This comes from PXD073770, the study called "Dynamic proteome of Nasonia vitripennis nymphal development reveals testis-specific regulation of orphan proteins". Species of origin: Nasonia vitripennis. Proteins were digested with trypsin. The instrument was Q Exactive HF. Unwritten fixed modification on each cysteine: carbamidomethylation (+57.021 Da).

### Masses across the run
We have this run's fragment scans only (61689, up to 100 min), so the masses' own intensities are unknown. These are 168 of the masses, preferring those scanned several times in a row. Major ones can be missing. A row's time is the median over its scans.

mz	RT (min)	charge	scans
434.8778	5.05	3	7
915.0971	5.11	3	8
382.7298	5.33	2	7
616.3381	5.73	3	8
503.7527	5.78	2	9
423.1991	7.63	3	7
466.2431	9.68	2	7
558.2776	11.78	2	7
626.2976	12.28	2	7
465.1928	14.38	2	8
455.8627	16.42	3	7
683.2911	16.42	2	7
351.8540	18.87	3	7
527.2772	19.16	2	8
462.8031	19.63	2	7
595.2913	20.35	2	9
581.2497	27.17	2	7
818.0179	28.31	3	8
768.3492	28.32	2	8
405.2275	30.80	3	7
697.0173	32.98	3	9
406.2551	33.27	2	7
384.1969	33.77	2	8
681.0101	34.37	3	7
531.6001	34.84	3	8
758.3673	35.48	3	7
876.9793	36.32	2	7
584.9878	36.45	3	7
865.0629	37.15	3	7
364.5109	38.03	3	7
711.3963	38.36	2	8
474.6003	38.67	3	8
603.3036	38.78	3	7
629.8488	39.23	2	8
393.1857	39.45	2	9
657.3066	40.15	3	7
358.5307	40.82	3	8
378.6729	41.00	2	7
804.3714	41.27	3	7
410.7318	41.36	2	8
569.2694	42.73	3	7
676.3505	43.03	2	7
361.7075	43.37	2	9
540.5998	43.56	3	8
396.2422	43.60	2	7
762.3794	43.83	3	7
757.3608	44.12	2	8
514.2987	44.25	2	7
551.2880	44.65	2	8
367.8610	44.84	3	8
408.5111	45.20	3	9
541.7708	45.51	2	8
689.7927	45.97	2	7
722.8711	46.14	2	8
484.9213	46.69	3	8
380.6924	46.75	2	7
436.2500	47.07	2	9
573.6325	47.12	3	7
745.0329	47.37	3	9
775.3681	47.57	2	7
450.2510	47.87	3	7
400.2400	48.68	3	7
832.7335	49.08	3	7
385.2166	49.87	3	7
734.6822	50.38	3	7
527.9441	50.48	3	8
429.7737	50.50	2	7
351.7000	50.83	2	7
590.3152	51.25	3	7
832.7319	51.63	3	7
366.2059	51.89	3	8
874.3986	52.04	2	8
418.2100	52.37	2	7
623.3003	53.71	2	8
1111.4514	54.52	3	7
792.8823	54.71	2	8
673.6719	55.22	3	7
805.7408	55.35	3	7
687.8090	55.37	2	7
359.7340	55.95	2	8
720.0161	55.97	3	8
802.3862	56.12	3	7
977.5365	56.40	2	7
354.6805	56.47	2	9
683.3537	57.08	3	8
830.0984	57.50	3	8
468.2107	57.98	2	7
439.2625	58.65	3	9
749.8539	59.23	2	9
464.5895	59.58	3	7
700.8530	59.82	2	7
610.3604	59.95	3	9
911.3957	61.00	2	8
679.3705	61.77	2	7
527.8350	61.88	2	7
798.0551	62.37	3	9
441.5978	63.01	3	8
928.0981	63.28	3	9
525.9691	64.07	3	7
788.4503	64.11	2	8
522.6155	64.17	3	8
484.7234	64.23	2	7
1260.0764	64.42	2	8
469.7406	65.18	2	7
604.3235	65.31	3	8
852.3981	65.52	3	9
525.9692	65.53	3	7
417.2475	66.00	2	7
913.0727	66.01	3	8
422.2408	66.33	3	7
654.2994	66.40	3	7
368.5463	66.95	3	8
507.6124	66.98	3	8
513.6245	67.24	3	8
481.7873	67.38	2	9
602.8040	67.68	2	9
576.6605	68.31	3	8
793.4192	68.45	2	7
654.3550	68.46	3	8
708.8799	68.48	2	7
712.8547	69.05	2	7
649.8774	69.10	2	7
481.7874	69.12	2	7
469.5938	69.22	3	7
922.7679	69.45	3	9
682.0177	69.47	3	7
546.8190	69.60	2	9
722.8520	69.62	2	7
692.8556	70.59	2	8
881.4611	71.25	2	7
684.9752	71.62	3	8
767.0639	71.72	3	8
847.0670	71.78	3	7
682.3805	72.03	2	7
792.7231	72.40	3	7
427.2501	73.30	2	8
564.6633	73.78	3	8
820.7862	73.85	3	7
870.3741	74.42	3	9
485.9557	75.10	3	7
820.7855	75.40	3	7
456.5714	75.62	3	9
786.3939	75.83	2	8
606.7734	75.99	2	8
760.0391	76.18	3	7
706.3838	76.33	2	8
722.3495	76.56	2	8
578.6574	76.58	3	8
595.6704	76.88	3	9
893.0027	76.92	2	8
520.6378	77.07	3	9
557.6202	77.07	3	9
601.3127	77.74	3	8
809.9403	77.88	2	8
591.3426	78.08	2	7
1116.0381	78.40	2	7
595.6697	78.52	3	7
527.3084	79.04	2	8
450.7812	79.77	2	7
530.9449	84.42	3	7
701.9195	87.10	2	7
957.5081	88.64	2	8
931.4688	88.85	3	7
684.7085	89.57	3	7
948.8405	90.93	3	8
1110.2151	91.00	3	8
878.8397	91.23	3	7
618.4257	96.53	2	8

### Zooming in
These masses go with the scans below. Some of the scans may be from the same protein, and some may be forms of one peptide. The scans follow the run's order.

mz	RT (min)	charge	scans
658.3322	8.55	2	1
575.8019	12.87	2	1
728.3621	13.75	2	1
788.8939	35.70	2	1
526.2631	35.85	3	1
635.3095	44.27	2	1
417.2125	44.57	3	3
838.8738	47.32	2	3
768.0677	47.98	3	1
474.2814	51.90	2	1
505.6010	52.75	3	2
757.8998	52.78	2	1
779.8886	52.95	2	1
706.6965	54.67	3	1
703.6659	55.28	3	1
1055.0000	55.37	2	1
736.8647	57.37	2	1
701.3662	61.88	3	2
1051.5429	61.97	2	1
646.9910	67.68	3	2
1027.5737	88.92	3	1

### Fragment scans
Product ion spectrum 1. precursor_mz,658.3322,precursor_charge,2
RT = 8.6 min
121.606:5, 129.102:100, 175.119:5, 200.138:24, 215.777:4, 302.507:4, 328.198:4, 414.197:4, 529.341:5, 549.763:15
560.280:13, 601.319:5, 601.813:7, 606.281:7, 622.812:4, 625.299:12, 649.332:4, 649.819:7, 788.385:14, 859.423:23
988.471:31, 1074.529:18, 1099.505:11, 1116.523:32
What each peak is: y1 = 175.119, y4 = 560.280, y6 = 788.385, y7 = 859.423, y8 = 988.471, y9 = 1116.523, y10^2 = 622.812, b2 = 200.138, b3 = 328.198, y9-17 = 1099.505, y9-18^2 = 549.763, precursor-18^2 = 649.332, precursor-17^2 = 649.819
What it could be:
* AKQEAEVEQQR - 0.99

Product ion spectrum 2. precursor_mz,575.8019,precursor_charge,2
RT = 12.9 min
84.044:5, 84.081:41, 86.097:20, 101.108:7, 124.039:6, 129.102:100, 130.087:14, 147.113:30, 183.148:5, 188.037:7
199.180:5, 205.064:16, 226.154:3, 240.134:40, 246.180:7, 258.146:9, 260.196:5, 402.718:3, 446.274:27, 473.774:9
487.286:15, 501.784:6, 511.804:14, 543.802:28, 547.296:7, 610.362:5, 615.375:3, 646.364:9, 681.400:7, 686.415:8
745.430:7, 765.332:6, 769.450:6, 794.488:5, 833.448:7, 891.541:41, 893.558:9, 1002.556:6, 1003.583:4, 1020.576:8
What each peak is: y1 = 147.113, y2 = 246.180, y5 = 487.286, y6 = 615.375, y7 = 686.415, y8 = 833.448, y9^2 = 473.774, y10^2 = 547.296, b2 = 205.064, y1-18 = 129.102, y1-17 = 130.087, y8-64 = 769.450, precursor-64^2 = 543.802, K-17 immonium = 84.081, L/I immonium = 86.097, K immonium = 101.108
What it could be:
* GM[Oxidation]IM[Oxidation]AKPGSVK - 0.99

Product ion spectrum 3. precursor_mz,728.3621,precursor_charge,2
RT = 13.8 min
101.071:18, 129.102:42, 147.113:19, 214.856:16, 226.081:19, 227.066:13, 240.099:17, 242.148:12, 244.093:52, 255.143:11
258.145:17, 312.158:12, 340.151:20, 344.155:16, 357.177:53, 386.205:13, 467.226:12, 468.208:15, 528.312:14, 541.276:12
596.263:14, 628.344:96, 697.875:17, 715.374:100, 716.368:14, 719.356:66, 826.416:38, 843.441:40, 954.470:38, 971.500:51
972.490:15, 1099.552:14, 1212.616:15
What each peak is: y1 = 147.113, y5 = 628.344, y6 = 715.374, y7 = 843.441, y8 = 971.500, y9 = 1099.552, b2 = 244.093, b3 = 357.177, y1-18 = 129.102, y2-17 = 258.145, y3-17 = 386.205, y7-17 = 826.416, y8-17 = 954.470, y9-18^2 = 541.276, b2-18 = 226.081, b2-17 = 227.066, b3-17 = 340.151, b4-18 = 467.226, b4-17 = 468.208, b5-17 = 596.263, a1 = 101.071, precursor-18^2 = 719.356, LQ internal = 242.148, QQS internal = 344.155
What it could be:
* QDLQQQSPQQQK - 0.99

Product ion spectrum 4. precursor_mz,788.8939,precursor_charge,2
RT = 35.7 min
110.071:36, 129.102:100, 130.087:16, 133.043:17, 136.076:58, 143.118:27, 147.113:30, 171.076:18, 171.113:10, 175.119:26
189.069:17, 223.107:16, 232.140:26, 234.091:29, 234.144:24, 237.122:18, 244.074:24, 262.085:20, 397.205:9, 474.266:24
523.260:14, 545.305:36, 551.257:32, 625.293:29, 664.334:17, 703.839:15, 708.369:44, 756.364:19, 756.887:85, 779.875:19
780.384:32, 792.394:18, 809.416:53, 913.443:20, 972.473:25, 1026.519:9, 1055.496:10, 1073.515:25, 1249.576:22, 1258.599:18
What each peak is: y1 = 147.113, y2 = 234.144, y3 = 397.205, y7 = 913.443, y8 = 1026.519, y11^2 = 703.839, b2 = 171.113, b5 = 551.257, b6 = 664.334, b7 = 792.394, y1-18 = 129.102, y1-17 = 130.087, a2 = 143.118, a5 = 523.260, precursor-64^2 = 756.887, precursor-17^2 = 780.384, H immonium = 110.071, Y immonium = 136.076
What it could be:
* AVQDHIQLQM[Oxidation]YSK - 0.99

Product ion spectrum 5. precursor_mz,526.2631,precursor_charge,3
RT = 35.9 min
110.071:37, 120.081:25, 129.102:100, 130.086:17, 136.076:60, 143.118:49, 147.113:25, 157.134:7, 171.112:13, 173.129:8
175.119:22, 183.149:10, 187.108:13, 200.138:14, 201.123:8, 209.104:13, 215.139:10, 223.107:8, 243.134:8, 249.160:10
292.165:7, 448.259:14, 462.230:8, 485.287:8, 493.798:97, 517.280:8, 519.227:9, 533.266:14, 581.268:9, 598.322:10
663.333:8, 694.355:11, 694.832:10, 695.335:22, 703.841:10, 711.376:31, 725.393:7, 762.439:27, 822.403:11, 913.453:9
The same neutral mass as scan 4, in a different charge state and at about the same time. Recurring here: that scan's b2, y1, y7 and y11^2.
What each peak is: y1 = 147.113, y7 = 913.453, y11^2 = 703.841, b2 = 171.112, b9^2 = 517.280, y1-18 = 129.102, y1-17 = 130.086, y11-18^2 = 694.832, y11-17^2 = 695.335, a2 = 143.118, H immonium = 110.071, Y immonium = 136.076
What it could be:
* AVQDHIQLQM[Oxidation]YSK - 0.90

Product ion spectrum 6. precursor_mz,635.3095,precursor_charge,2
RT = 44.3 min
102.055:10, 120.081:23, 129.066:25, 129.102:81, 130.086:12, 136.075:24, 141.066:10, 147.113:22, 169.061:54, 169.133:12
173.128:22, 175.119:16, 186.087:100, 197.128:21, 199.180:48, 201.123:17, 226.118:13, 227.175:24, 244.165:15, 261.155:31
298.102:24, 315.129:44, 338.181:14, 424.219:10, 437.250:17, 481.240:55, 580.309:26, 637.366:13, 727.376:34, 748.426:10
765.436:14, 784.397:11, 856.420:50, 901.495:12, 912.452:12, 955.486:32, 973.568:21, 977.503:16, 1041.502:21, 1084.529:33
What each peak is: y1 = 147.113, y2 = 261.155, y3 = 424.219, y4 = 481.240, y5 = 580.309, y6 = 727.376, y7 = 856.420, y8 = 955.486, y9 = 1084.529, b2 = 186.087, b3 = 315.129, y1-18 = 129.102, y1-17 = 130.086, b2-17 = 169.061, b3-17 = 298.102, E immonium = 102.055, F immonium = 120.081, Y immonium = 136.075
What it could be:
* GQEVEFVGYNK - 0.99
Likely co-fragmented peptide: ILEQM[Oxidation]TVVYR [z=2] - y1 = 175.119, b2 = 227.175, y2 = 338.181, y3 = 437.250, y5 = 637.366, y6 = 784.397, y8 = 1041.502

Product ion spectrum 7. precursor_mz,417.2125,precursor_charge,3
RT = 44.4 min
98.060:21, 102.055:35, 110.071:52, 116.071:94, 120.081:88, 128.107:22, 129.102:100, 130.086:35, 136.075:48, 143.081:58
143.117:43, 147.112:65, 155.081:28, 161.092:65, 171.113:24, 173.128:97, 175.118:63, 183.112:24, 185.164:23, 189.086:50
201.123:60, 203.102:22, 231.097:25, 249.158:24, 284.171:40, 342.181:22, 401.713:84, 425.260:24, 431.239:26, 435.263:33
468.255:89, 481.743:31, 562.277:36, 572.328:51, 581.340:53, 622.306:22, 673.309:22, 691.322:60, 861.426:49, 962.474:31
What each peak is: y1 = 147.112, y2 = 284.171, y3 = 431.239, y4 = 562.277, y5 = 691.322, y7 = 861.426, y8 = 962.474, y8^2 = 481.743, b2 = 189.086, y1-18 = 129.102, y1-17 = 130.086, y5-18 = 673.309, a2 = 161.092, E immonium = 102.055, H immonium = 110.071, F immonium = 120.081
What it could be:
* STVTGIEMFHK - 0.99

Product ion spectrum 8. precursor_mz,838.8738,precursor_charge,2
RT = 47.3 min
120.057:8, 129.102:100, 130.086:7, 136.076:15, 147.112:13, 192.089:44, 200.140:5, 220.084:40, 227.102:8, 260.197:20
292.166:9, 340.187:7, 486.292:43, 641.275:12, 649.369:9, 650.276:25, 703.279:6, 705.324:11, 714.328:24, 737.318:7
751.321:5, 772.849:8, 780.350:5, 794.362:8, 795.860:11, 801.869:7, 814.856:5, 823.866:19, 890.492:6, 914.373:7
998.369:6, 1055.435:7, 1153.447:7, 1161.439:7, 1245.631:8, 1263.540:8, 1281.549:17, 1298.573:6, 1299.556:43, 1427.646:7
What each peak is: no assignments
What it could be: unknown

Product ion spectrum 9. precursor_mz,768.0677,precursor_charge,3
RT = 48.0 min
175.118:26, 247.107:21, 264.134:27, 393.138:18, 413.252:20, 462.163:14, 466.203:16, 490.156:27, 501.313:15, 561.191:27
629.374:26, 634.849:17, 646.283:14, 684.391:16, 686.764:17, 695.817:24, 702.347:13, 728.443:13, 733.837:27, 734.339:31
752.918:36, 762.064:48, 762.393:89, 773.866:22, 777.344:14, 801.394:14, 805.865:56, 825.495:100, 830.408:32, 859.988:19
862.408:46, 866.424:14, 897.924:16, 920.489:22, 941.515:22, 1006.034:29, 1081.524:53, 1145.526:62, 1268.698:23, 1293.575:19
What each peak is: no assignments
What it could be: unassigned

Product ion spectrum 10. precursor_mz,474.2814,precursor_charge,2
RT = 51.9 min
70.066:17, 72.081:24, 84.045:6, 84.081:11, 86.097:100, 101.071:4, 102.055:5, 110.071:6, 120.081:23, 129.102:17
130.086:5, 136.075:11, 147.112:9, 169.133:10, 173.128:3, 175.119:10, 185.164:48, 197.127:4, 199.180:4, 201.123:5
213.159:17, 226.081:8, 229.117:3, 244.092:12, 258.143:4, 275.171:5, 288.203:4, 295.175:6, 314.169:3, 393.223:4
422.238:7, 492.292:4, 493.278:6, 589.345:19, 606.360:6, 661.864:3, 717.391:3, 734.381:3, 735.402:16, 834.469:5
What each peak is: y1 = 147.112, y2 = 275.171, y3 = 422.238, y4 = 493.278, y5 = 606.360, y6 = 735.402, y7 = 834.469, b2 = 213.159, y1-18 = 129.102, y1-17 = 130.086, y2-17 = 258.143, y6-18 = 717.391, a2 = 185.164, VE-28 internal = 201.123, VE internal = 229.117, ELA internal = 314.169, V immonium = 72.081, E-18 immonium = 84.045, K-17 immonium = 84.081, L/I immonium = 86.097, Q immonium = 101.071, E immonium = 102.055, F immonium = 120.081
What it could be:
* IVELAFQK - 0.99

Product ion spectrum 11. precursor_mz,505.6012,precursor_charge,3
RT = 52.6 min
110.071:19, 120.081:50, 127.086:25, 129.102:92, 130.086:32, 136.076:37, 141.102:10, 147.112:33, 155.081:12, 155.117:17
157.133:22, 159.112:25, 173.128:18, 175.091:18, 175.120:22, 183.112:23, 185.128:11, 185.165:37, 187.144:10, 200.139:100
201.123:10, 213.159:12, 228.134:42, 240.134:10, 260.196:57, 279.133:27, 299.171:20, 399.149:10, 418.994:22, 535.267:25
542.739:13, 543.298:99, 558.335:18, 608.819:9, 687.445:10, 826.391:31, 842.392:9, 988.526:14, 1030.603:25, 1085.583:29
What each peak is: y1 = 147.112, y2 = 260.196, y6 = 687.445, y9 = 988.526, y10 = 1085.583, y10^2 = 543.298, y11^2 = 608.819, b2 = 228.134, b3 = 299.171, y1-18 = 129.102, y1-17 = 130.086, a2 = 200.139, PG-28 internal = 127.086, PG internal = 155.081, LA-28 internal = 157.133, LA internal = 185.128, PGED internal = 399.149
What it could be:
* NLAMPGEDAKLDLK - 0.99

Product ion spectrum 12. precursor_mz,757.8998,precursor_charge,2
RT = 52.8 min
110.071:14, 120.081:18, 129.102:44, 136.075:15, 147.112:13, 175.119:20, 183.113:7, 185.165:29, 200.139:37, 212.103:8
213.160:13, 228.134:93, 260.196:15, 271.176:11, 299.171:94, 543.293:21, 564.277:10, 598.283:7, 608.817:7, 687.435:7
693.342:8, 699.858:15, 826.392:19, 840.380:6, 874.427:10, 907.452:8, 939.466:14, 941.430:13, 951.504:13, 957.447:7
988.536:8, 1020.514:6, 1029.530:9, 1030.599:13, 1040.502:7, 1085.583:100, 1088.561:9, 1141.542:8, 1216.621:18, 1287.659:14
The same neutral mass as scan 11, at another charge and at about the same time. Shared peaks include scan 11's b3, y1, y2, y6, y9, y10, y10^2 and y11^2.
What each peak is: y1 = 147.112, y2 = 260.196, y6 = 687.435, y9 = 988.536, y10 = 1085.583, y10^2 = 543.293, y11 = 1216.621, y11^2 = 608.817, y12 = 1287.659, b2 = 228.134, b3 = 299.171, y1-18 = 129.102, a2 = 200.139, a3 = 271.176, PGEDAK internal = 598.283
What it could be:
* NLAMPGEDAKLDLK - 0.99

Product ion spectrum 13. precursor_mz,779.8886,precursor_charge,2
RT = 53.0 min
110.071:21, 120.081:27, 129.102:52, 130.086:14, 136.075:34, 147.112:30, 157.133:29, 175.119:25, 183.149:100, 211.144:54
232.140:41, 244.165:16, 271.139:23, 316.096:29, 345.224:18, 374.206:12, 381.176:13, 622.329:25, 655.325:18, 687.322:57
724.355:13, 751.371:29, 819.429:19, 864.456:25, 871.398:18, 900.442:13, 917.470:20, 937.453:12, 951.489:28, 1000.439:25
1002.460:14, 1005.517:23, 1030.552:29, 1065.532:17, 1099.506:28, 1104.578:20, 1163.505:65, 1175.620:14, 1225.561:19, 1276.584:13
What each peak is: no assignments
What it could be: not identified

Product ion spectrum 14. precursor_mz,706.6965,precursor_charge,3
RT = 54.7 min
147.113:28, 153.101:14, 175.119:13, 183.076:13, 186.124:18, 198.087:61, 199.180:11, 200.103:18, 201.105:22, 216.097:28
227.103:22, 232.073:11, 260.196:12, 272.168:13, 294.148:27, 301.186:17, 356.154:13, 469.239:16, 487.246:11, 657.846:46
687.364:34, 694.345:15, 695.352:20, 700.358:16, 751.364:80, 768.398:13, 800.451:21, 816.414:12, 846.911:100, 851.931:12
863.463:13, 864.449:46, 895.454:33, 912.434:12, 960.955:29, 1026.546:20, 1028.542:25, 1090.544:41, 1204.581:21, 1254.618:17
What each peak is: y1 = 147.113, y2 = 294.148, y6 = 694.345, y7 = 751.364, y8 = 864.449, y10 = 1090.544, y11 = 1204.581, y13^2 = 695.352, y15^2 = 816.414, y16^2 = 851.931, y17^2 = 895.454, b3 = 216.097, b6 = 487.246, b11 = 1028.542, b13 = 1254.618, y7-64 = 687.364, y8-64 = 800.451, y10-64 = 1026.546, y12-18^2 = 657.846, b3-18 = 198.087, b6-18 = 469.239, b9-18 = 768.398, GK internal = 186.124, PE internal = 227.103
What it could be:
* GSALSALEGKNPEIGSEAIM[Oxidation]K - 0.99

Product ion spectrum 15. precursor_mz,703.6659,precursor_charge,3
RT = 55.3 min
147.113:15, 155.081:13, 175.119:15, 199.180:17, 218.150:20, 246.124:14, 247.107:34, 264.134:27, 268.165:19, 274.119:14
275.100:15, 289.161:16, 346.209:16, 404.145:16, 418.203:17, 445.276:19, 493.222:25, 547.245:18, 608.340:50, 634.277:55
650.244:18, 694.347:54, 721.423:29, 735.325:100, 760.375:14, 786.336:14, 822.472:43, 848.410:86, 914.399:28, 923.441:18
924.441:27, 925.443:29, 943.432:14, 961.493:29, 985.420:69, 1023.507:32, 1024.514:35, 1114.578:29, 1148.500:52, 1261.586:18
What each peak is: y1 = 175.119, y3 = 289.161, y4 = 418.203, y5 = 547.245, y6 = 634.277, y7 = 735.325, y8 = 848.410, y9 = 961.493, b7 = 786.336, b8 = 914.399, b9^2 = 493.222, b10 = 1148.500, b11 = 1261.586
What it could be:
* AYDHVEAQAYILTSEEGGR - 0.99

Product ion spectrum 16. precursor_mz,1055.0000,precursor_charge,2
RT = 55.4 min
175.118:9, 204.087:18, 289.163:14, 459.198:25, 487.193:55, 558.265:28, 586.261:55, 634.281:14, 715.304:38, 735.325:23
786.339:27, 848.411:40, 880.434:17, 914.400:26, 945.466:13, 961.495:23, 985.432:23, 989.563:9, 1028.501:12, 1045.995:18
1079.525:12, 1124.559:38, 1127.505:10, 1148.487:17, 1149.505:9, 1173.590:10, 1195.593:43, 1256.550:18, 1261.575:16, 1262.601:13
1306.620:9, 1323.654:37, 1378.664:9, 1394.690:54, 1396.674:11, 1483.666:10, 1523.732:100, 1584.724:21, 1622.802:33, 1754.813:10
The same neutral mass as scan 15, at another charge and at about the same time. Shared peaks include that scan's b8, b11, y1, y3, y6, y7, y8 and y9.
What each peak is: y1 = 175.118, y3 = 289.163, y6 = 634.281, y7 = 735.325, y8 = 848.411, y9 = 961.495, y10 = 1124.559, y11 = 1195.593, y12 = 1323.654, y13 = 1394.690, y14 = 1523.732, y15 = 1622.802, y16^2 = 880.434, b4 = 487.193, b5 = 586.261, b6 = 715.304, b7 = 786.339, b8 = 914.400, b9 = 985.432, b11 = 1261.575, y12-17 = 1306.620, a4 = 459.198, a5 = 558.265, precursor-18^2 = 1045.995
What it could be:
* AYDHVEAQAYILTSEEGGR - 0.99

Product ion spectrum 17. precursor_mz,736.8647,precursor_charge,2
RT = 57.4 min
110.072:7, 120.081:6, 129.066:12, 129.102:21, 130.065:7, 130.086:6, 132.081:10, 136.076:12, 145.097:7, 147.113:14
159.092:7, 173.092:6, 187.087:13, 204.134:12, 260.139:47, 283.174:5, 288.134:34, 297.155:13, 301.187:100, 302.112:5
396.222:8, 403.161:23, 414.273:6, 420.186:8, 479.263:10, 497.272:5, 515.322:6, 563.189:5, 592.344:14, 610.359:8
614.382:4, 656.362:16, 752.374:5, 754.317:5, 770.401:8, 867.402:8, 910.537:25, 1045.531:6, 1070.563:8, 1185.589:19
What each peak is: y1 = 147.113, y2 = 204.134, y3 = 301.187, y4 = 414.273, y5 = 515.322, y6 = 614.382, y9 = 910.537, y10 = 1070.563, y11 = 1185.589, b2 = 288.134, b3 = 403.161, b4 = 563.189, y1-18 = 129.102, y1-17 = 130.086, y3-18 = 283.174, a2 = 260.139, PAQ internal = 297.155, WD internal = 302.112, PAQV internal = 396.222, PAQVT internal = 497.272, PAQVTI internal = 610.359, W immonium = 159.092
What it could be:
* TWDCPAQVTIPGK - 0.99

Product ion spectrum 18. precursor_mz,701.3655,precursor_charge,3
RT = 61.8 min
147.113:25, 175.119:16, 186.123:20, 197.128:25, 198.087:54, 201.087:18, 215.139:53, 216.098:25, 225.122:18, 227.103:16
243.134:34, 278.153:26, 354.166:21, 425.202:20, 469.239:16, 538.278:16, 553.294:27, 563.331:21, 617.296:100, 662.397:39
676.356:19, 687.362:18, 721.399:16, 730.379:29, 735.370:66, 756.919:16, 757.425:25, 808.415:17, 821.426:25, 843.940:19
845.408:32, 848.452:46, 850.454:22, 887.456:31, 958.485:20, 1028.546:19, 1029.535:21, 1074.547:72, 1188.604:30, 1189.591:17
Compared with scan 14, the neutral mass is about 15.99 Da lighter. The peaks in common include that scan's b3, b11 and y1. Shifted by that mass: that scan's y2 to 278.153, y7 to 735.370, y8 to 848.452, y10 to 1074.547, y11 to 1188.604.
What each peak is: y1 = 147.113, y2 = 278.153, y7 = 735.370, y8 = 848.452, y10 = 1074.547, y11 = 1188.604, y13^2 = 687.362, y15^2 = 808.415, y16^2 = 843.940, y17^2 = 887.456, b3 = 216.098, b11 = 1028.546, b3-18 = 198.087, b6-18 = 469.239, GK internal = 186.123, EA internal = 201.087, LE-28 internal = 215.139, LE-18 internal = 225.122, PE internal = 227.103, LE internal = 243.134
What it could be:
* GSALSALEGKNPEIGSEAIMK - 0.99

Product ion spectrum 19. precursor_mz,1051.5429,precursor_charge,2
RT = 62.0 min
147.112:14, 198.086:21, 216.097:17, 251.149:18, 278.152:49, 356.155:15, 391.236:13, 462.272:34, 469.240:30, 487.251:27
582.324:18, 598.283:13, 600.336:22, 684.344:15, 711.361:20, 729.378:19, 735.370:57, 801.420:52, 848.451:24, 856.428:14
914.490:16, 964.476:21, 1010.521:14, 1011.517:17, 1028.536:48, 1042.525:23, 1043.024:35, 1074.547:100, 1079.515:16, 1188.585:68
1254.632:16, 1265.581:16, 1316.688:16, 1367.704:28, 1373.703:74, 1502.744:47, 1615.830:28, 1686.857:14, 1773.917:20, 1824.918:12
Same neutral mass as scan 18, at another charge and at about the same time. Recurring here: scan 18's b3, b11, y1, y2, y7, y8, y10 and y11.
What each peak is: y1 = 147.112, y2 = 278.152, y3 = 391.236, y4 = 462.272, y7 = 735.370, y8 = 848.451, y10 = 1074.547, y11 = 1188.585, y12 = 1316.688, y13 = 1373.703, y14 = 1502.744, y15 = 1615.830, y16 = 1686.857, y17 = 1773.917, b3 = 216.097, b6 = 487.251, b7 = 600.336, b8 = 729.378, b10 = 914.490, b11 = 1028.536, b13 = 1254.632, b14 = 1367.704, b18^2 = 856.428, b19 = 1824.918, b3-18 = 198.086, b6-18 = 469.240, b7-18 = 582.324, b8-18 = 711.361, b11-18 = 1010.521, b11-17 = 1011.517, precursor-18^2 = 1042.525, precursor-17^2 = 1043.024
What it could be:
* GSALSALEGKNPEIGSEAIMK - 0.99

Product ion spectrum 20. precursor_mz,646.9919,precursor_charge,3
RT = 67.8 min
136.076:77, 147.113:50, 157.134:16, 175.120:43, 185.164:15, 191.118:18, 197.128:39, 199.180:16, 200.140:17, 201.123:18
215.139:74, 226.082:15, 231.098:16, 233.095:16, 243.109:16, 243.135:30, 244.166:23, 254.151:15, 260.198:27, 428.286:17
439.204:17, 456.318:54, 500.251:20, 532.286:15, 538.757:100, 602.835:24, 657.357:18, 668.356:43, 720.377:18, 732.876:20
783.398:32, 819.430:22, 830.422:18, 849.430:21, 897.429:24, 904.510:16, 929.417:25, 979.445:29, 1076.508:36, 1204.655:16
What each peak is: y1 = 147.113, y2 = 260.198, y4 = 456.318, y11 = 1204.655, y11^2 = 602.835, y12^2 = 668.356, y13^2 = 732.876, y14^2 = 783.398, b2 = 243.135, a2 = 215.139, Y immonium = 136.076
What it could be:
* ELMTEMGYDGDKIPVIK - 0.99

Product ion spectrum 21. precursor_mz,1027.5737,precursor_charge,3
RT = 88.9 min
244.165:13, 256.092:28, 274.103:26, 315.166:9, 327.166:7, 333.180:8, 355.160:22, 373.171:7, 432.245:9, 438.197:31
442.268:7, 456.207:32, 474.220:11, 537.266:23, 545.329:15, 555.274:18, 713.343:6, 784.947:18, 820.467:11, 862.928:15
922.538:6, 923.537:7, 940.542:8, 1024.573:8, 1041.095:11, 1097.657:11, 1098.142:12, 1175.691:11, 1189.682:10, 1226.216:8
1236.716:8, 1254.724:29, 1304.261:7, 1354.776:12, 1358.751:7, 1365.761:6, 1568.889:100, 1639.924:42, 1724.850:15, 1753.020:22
What each peak is: y3 = 333.180, y4 = 432.245, y5 = 545.329, y12 = 1358.751, y14 = 1568.889, y14^2 = 784.947, y15 = 1639.924, y15^2 = 820.467, y16 = 1753.020, y19^2 = 1041.095, y22^2 = 1175.691, y23^2 = 1226.216, y24^2 = 1254.724, y25^2 = 1304.261, y26^2 = 1354.776, b3 = 274.103, b4 = 373.171, b5 = 474.220, y3-18 = 315.166, b3-18 = 256.092, b4-18 = 355.160, b5-18 = 456.207, b6-18 = 555.274, b8-18 = 713.343, b27-18^2 = 1365.761, ITNL internal = 442.268
What it could be:
* DGTVTVGTGVITNLLAPLTENEKLVLVEGK - 0.99

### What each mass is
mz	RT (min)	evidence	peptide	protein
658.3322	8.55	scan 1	AKQEAEVEQQR	GYF domain-containing protein (A0A7M7G3J2)
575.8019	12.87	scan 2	GM[Oxidation]IM[Oxidation]AKPGSVK	Elongation factor Tu (A0A7M7H1V9)
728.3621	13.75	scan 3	QDLQQQSPQQQK	GYF domain-containing protein (A0A7M7G3J2)
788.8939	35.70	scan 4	AVQDHIQLQM[Oxidation]YSK	Elongation factor Tu (A0A7M7H1V9)
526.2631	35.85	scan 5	AVQDHIQLQM[Oxidation]YSK	Elongation factor Tu (A0A7M7H1V9)
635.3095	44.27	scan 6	GQEVEFVGYNK	Elongation factor Tu (A0A7M7H1V9)
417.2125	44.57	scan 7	STVTGIEMFHK	Elongation factor Tu (A0A7M7H1V9)
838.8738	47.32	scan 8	unlabelled	-
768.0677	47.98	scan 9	unlabelled	-
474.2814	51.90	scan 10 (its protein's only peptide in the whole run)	IVELAFQK	EF-hand domain-containing protein (A0A7M7T7J1) (rests on one peptide)
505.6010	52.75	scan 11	NLAMPGEDAKLDLK	Elongation factor Tu (A0A7M7H1V9)
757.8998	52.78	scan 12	NLAMPGEDAKLDLK	Elongation factor Tu (A0A7M7H1V9)
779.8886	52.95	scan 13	unlabelled	-
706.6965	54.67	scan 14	GSALSALEGKNPEIGSEAIM[Oxidation]K	Elongation factor Tu (A0A7M7H1V9)
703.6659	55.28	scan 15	AYDHVEAQAYILTSEEGGR	Elongation factor Tu (A0A7M7H1V9)
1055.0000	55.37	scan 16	AYDHVEAQAYILTSEEGGR	Elongation factor Tu (A0A7M7H1V9)
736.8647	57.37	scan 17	TWDCPAQVTIPGK	Elongation factor Tu (A0A7M7H1V9)
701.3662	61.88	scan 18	GSALSALEGKNPEIGSEAIMK	Elongation factor Tu (A0A7M7H1V9)
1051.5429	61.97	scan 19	GSALSALEGKNPEIGSEAIMK	Elongation factor Tu (A0A7M7H1V9)
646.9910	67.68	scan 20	ELMTEMGYDGDKIPVIK	Elongation factor Tu (A0A7M7H1V9)
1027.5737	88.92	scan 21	DGTVTVGTGVITNLLAPLTENEKLVLVEGK	Elongation factor Tu (A0A7M7H1V9)

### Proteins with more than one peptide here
- Scans 1 and 3: 2 peptides of GYF domain-containing protein (A0A7M7G3J2). These scans cover residues 497-508 and 983-993 of its 1538 residues.
- Scans 2, 4, 5, 6, 7, 11, 12, 14, 15, 16, 17, 18, 19, 20 and 21: 10 peptides of Elongation factor Tu (100121273, A0A7M7H1V9). These scans cover residues 206-243, 292-302, 306-316, 342-371, 374-413 and 430-459 of its 472 residues.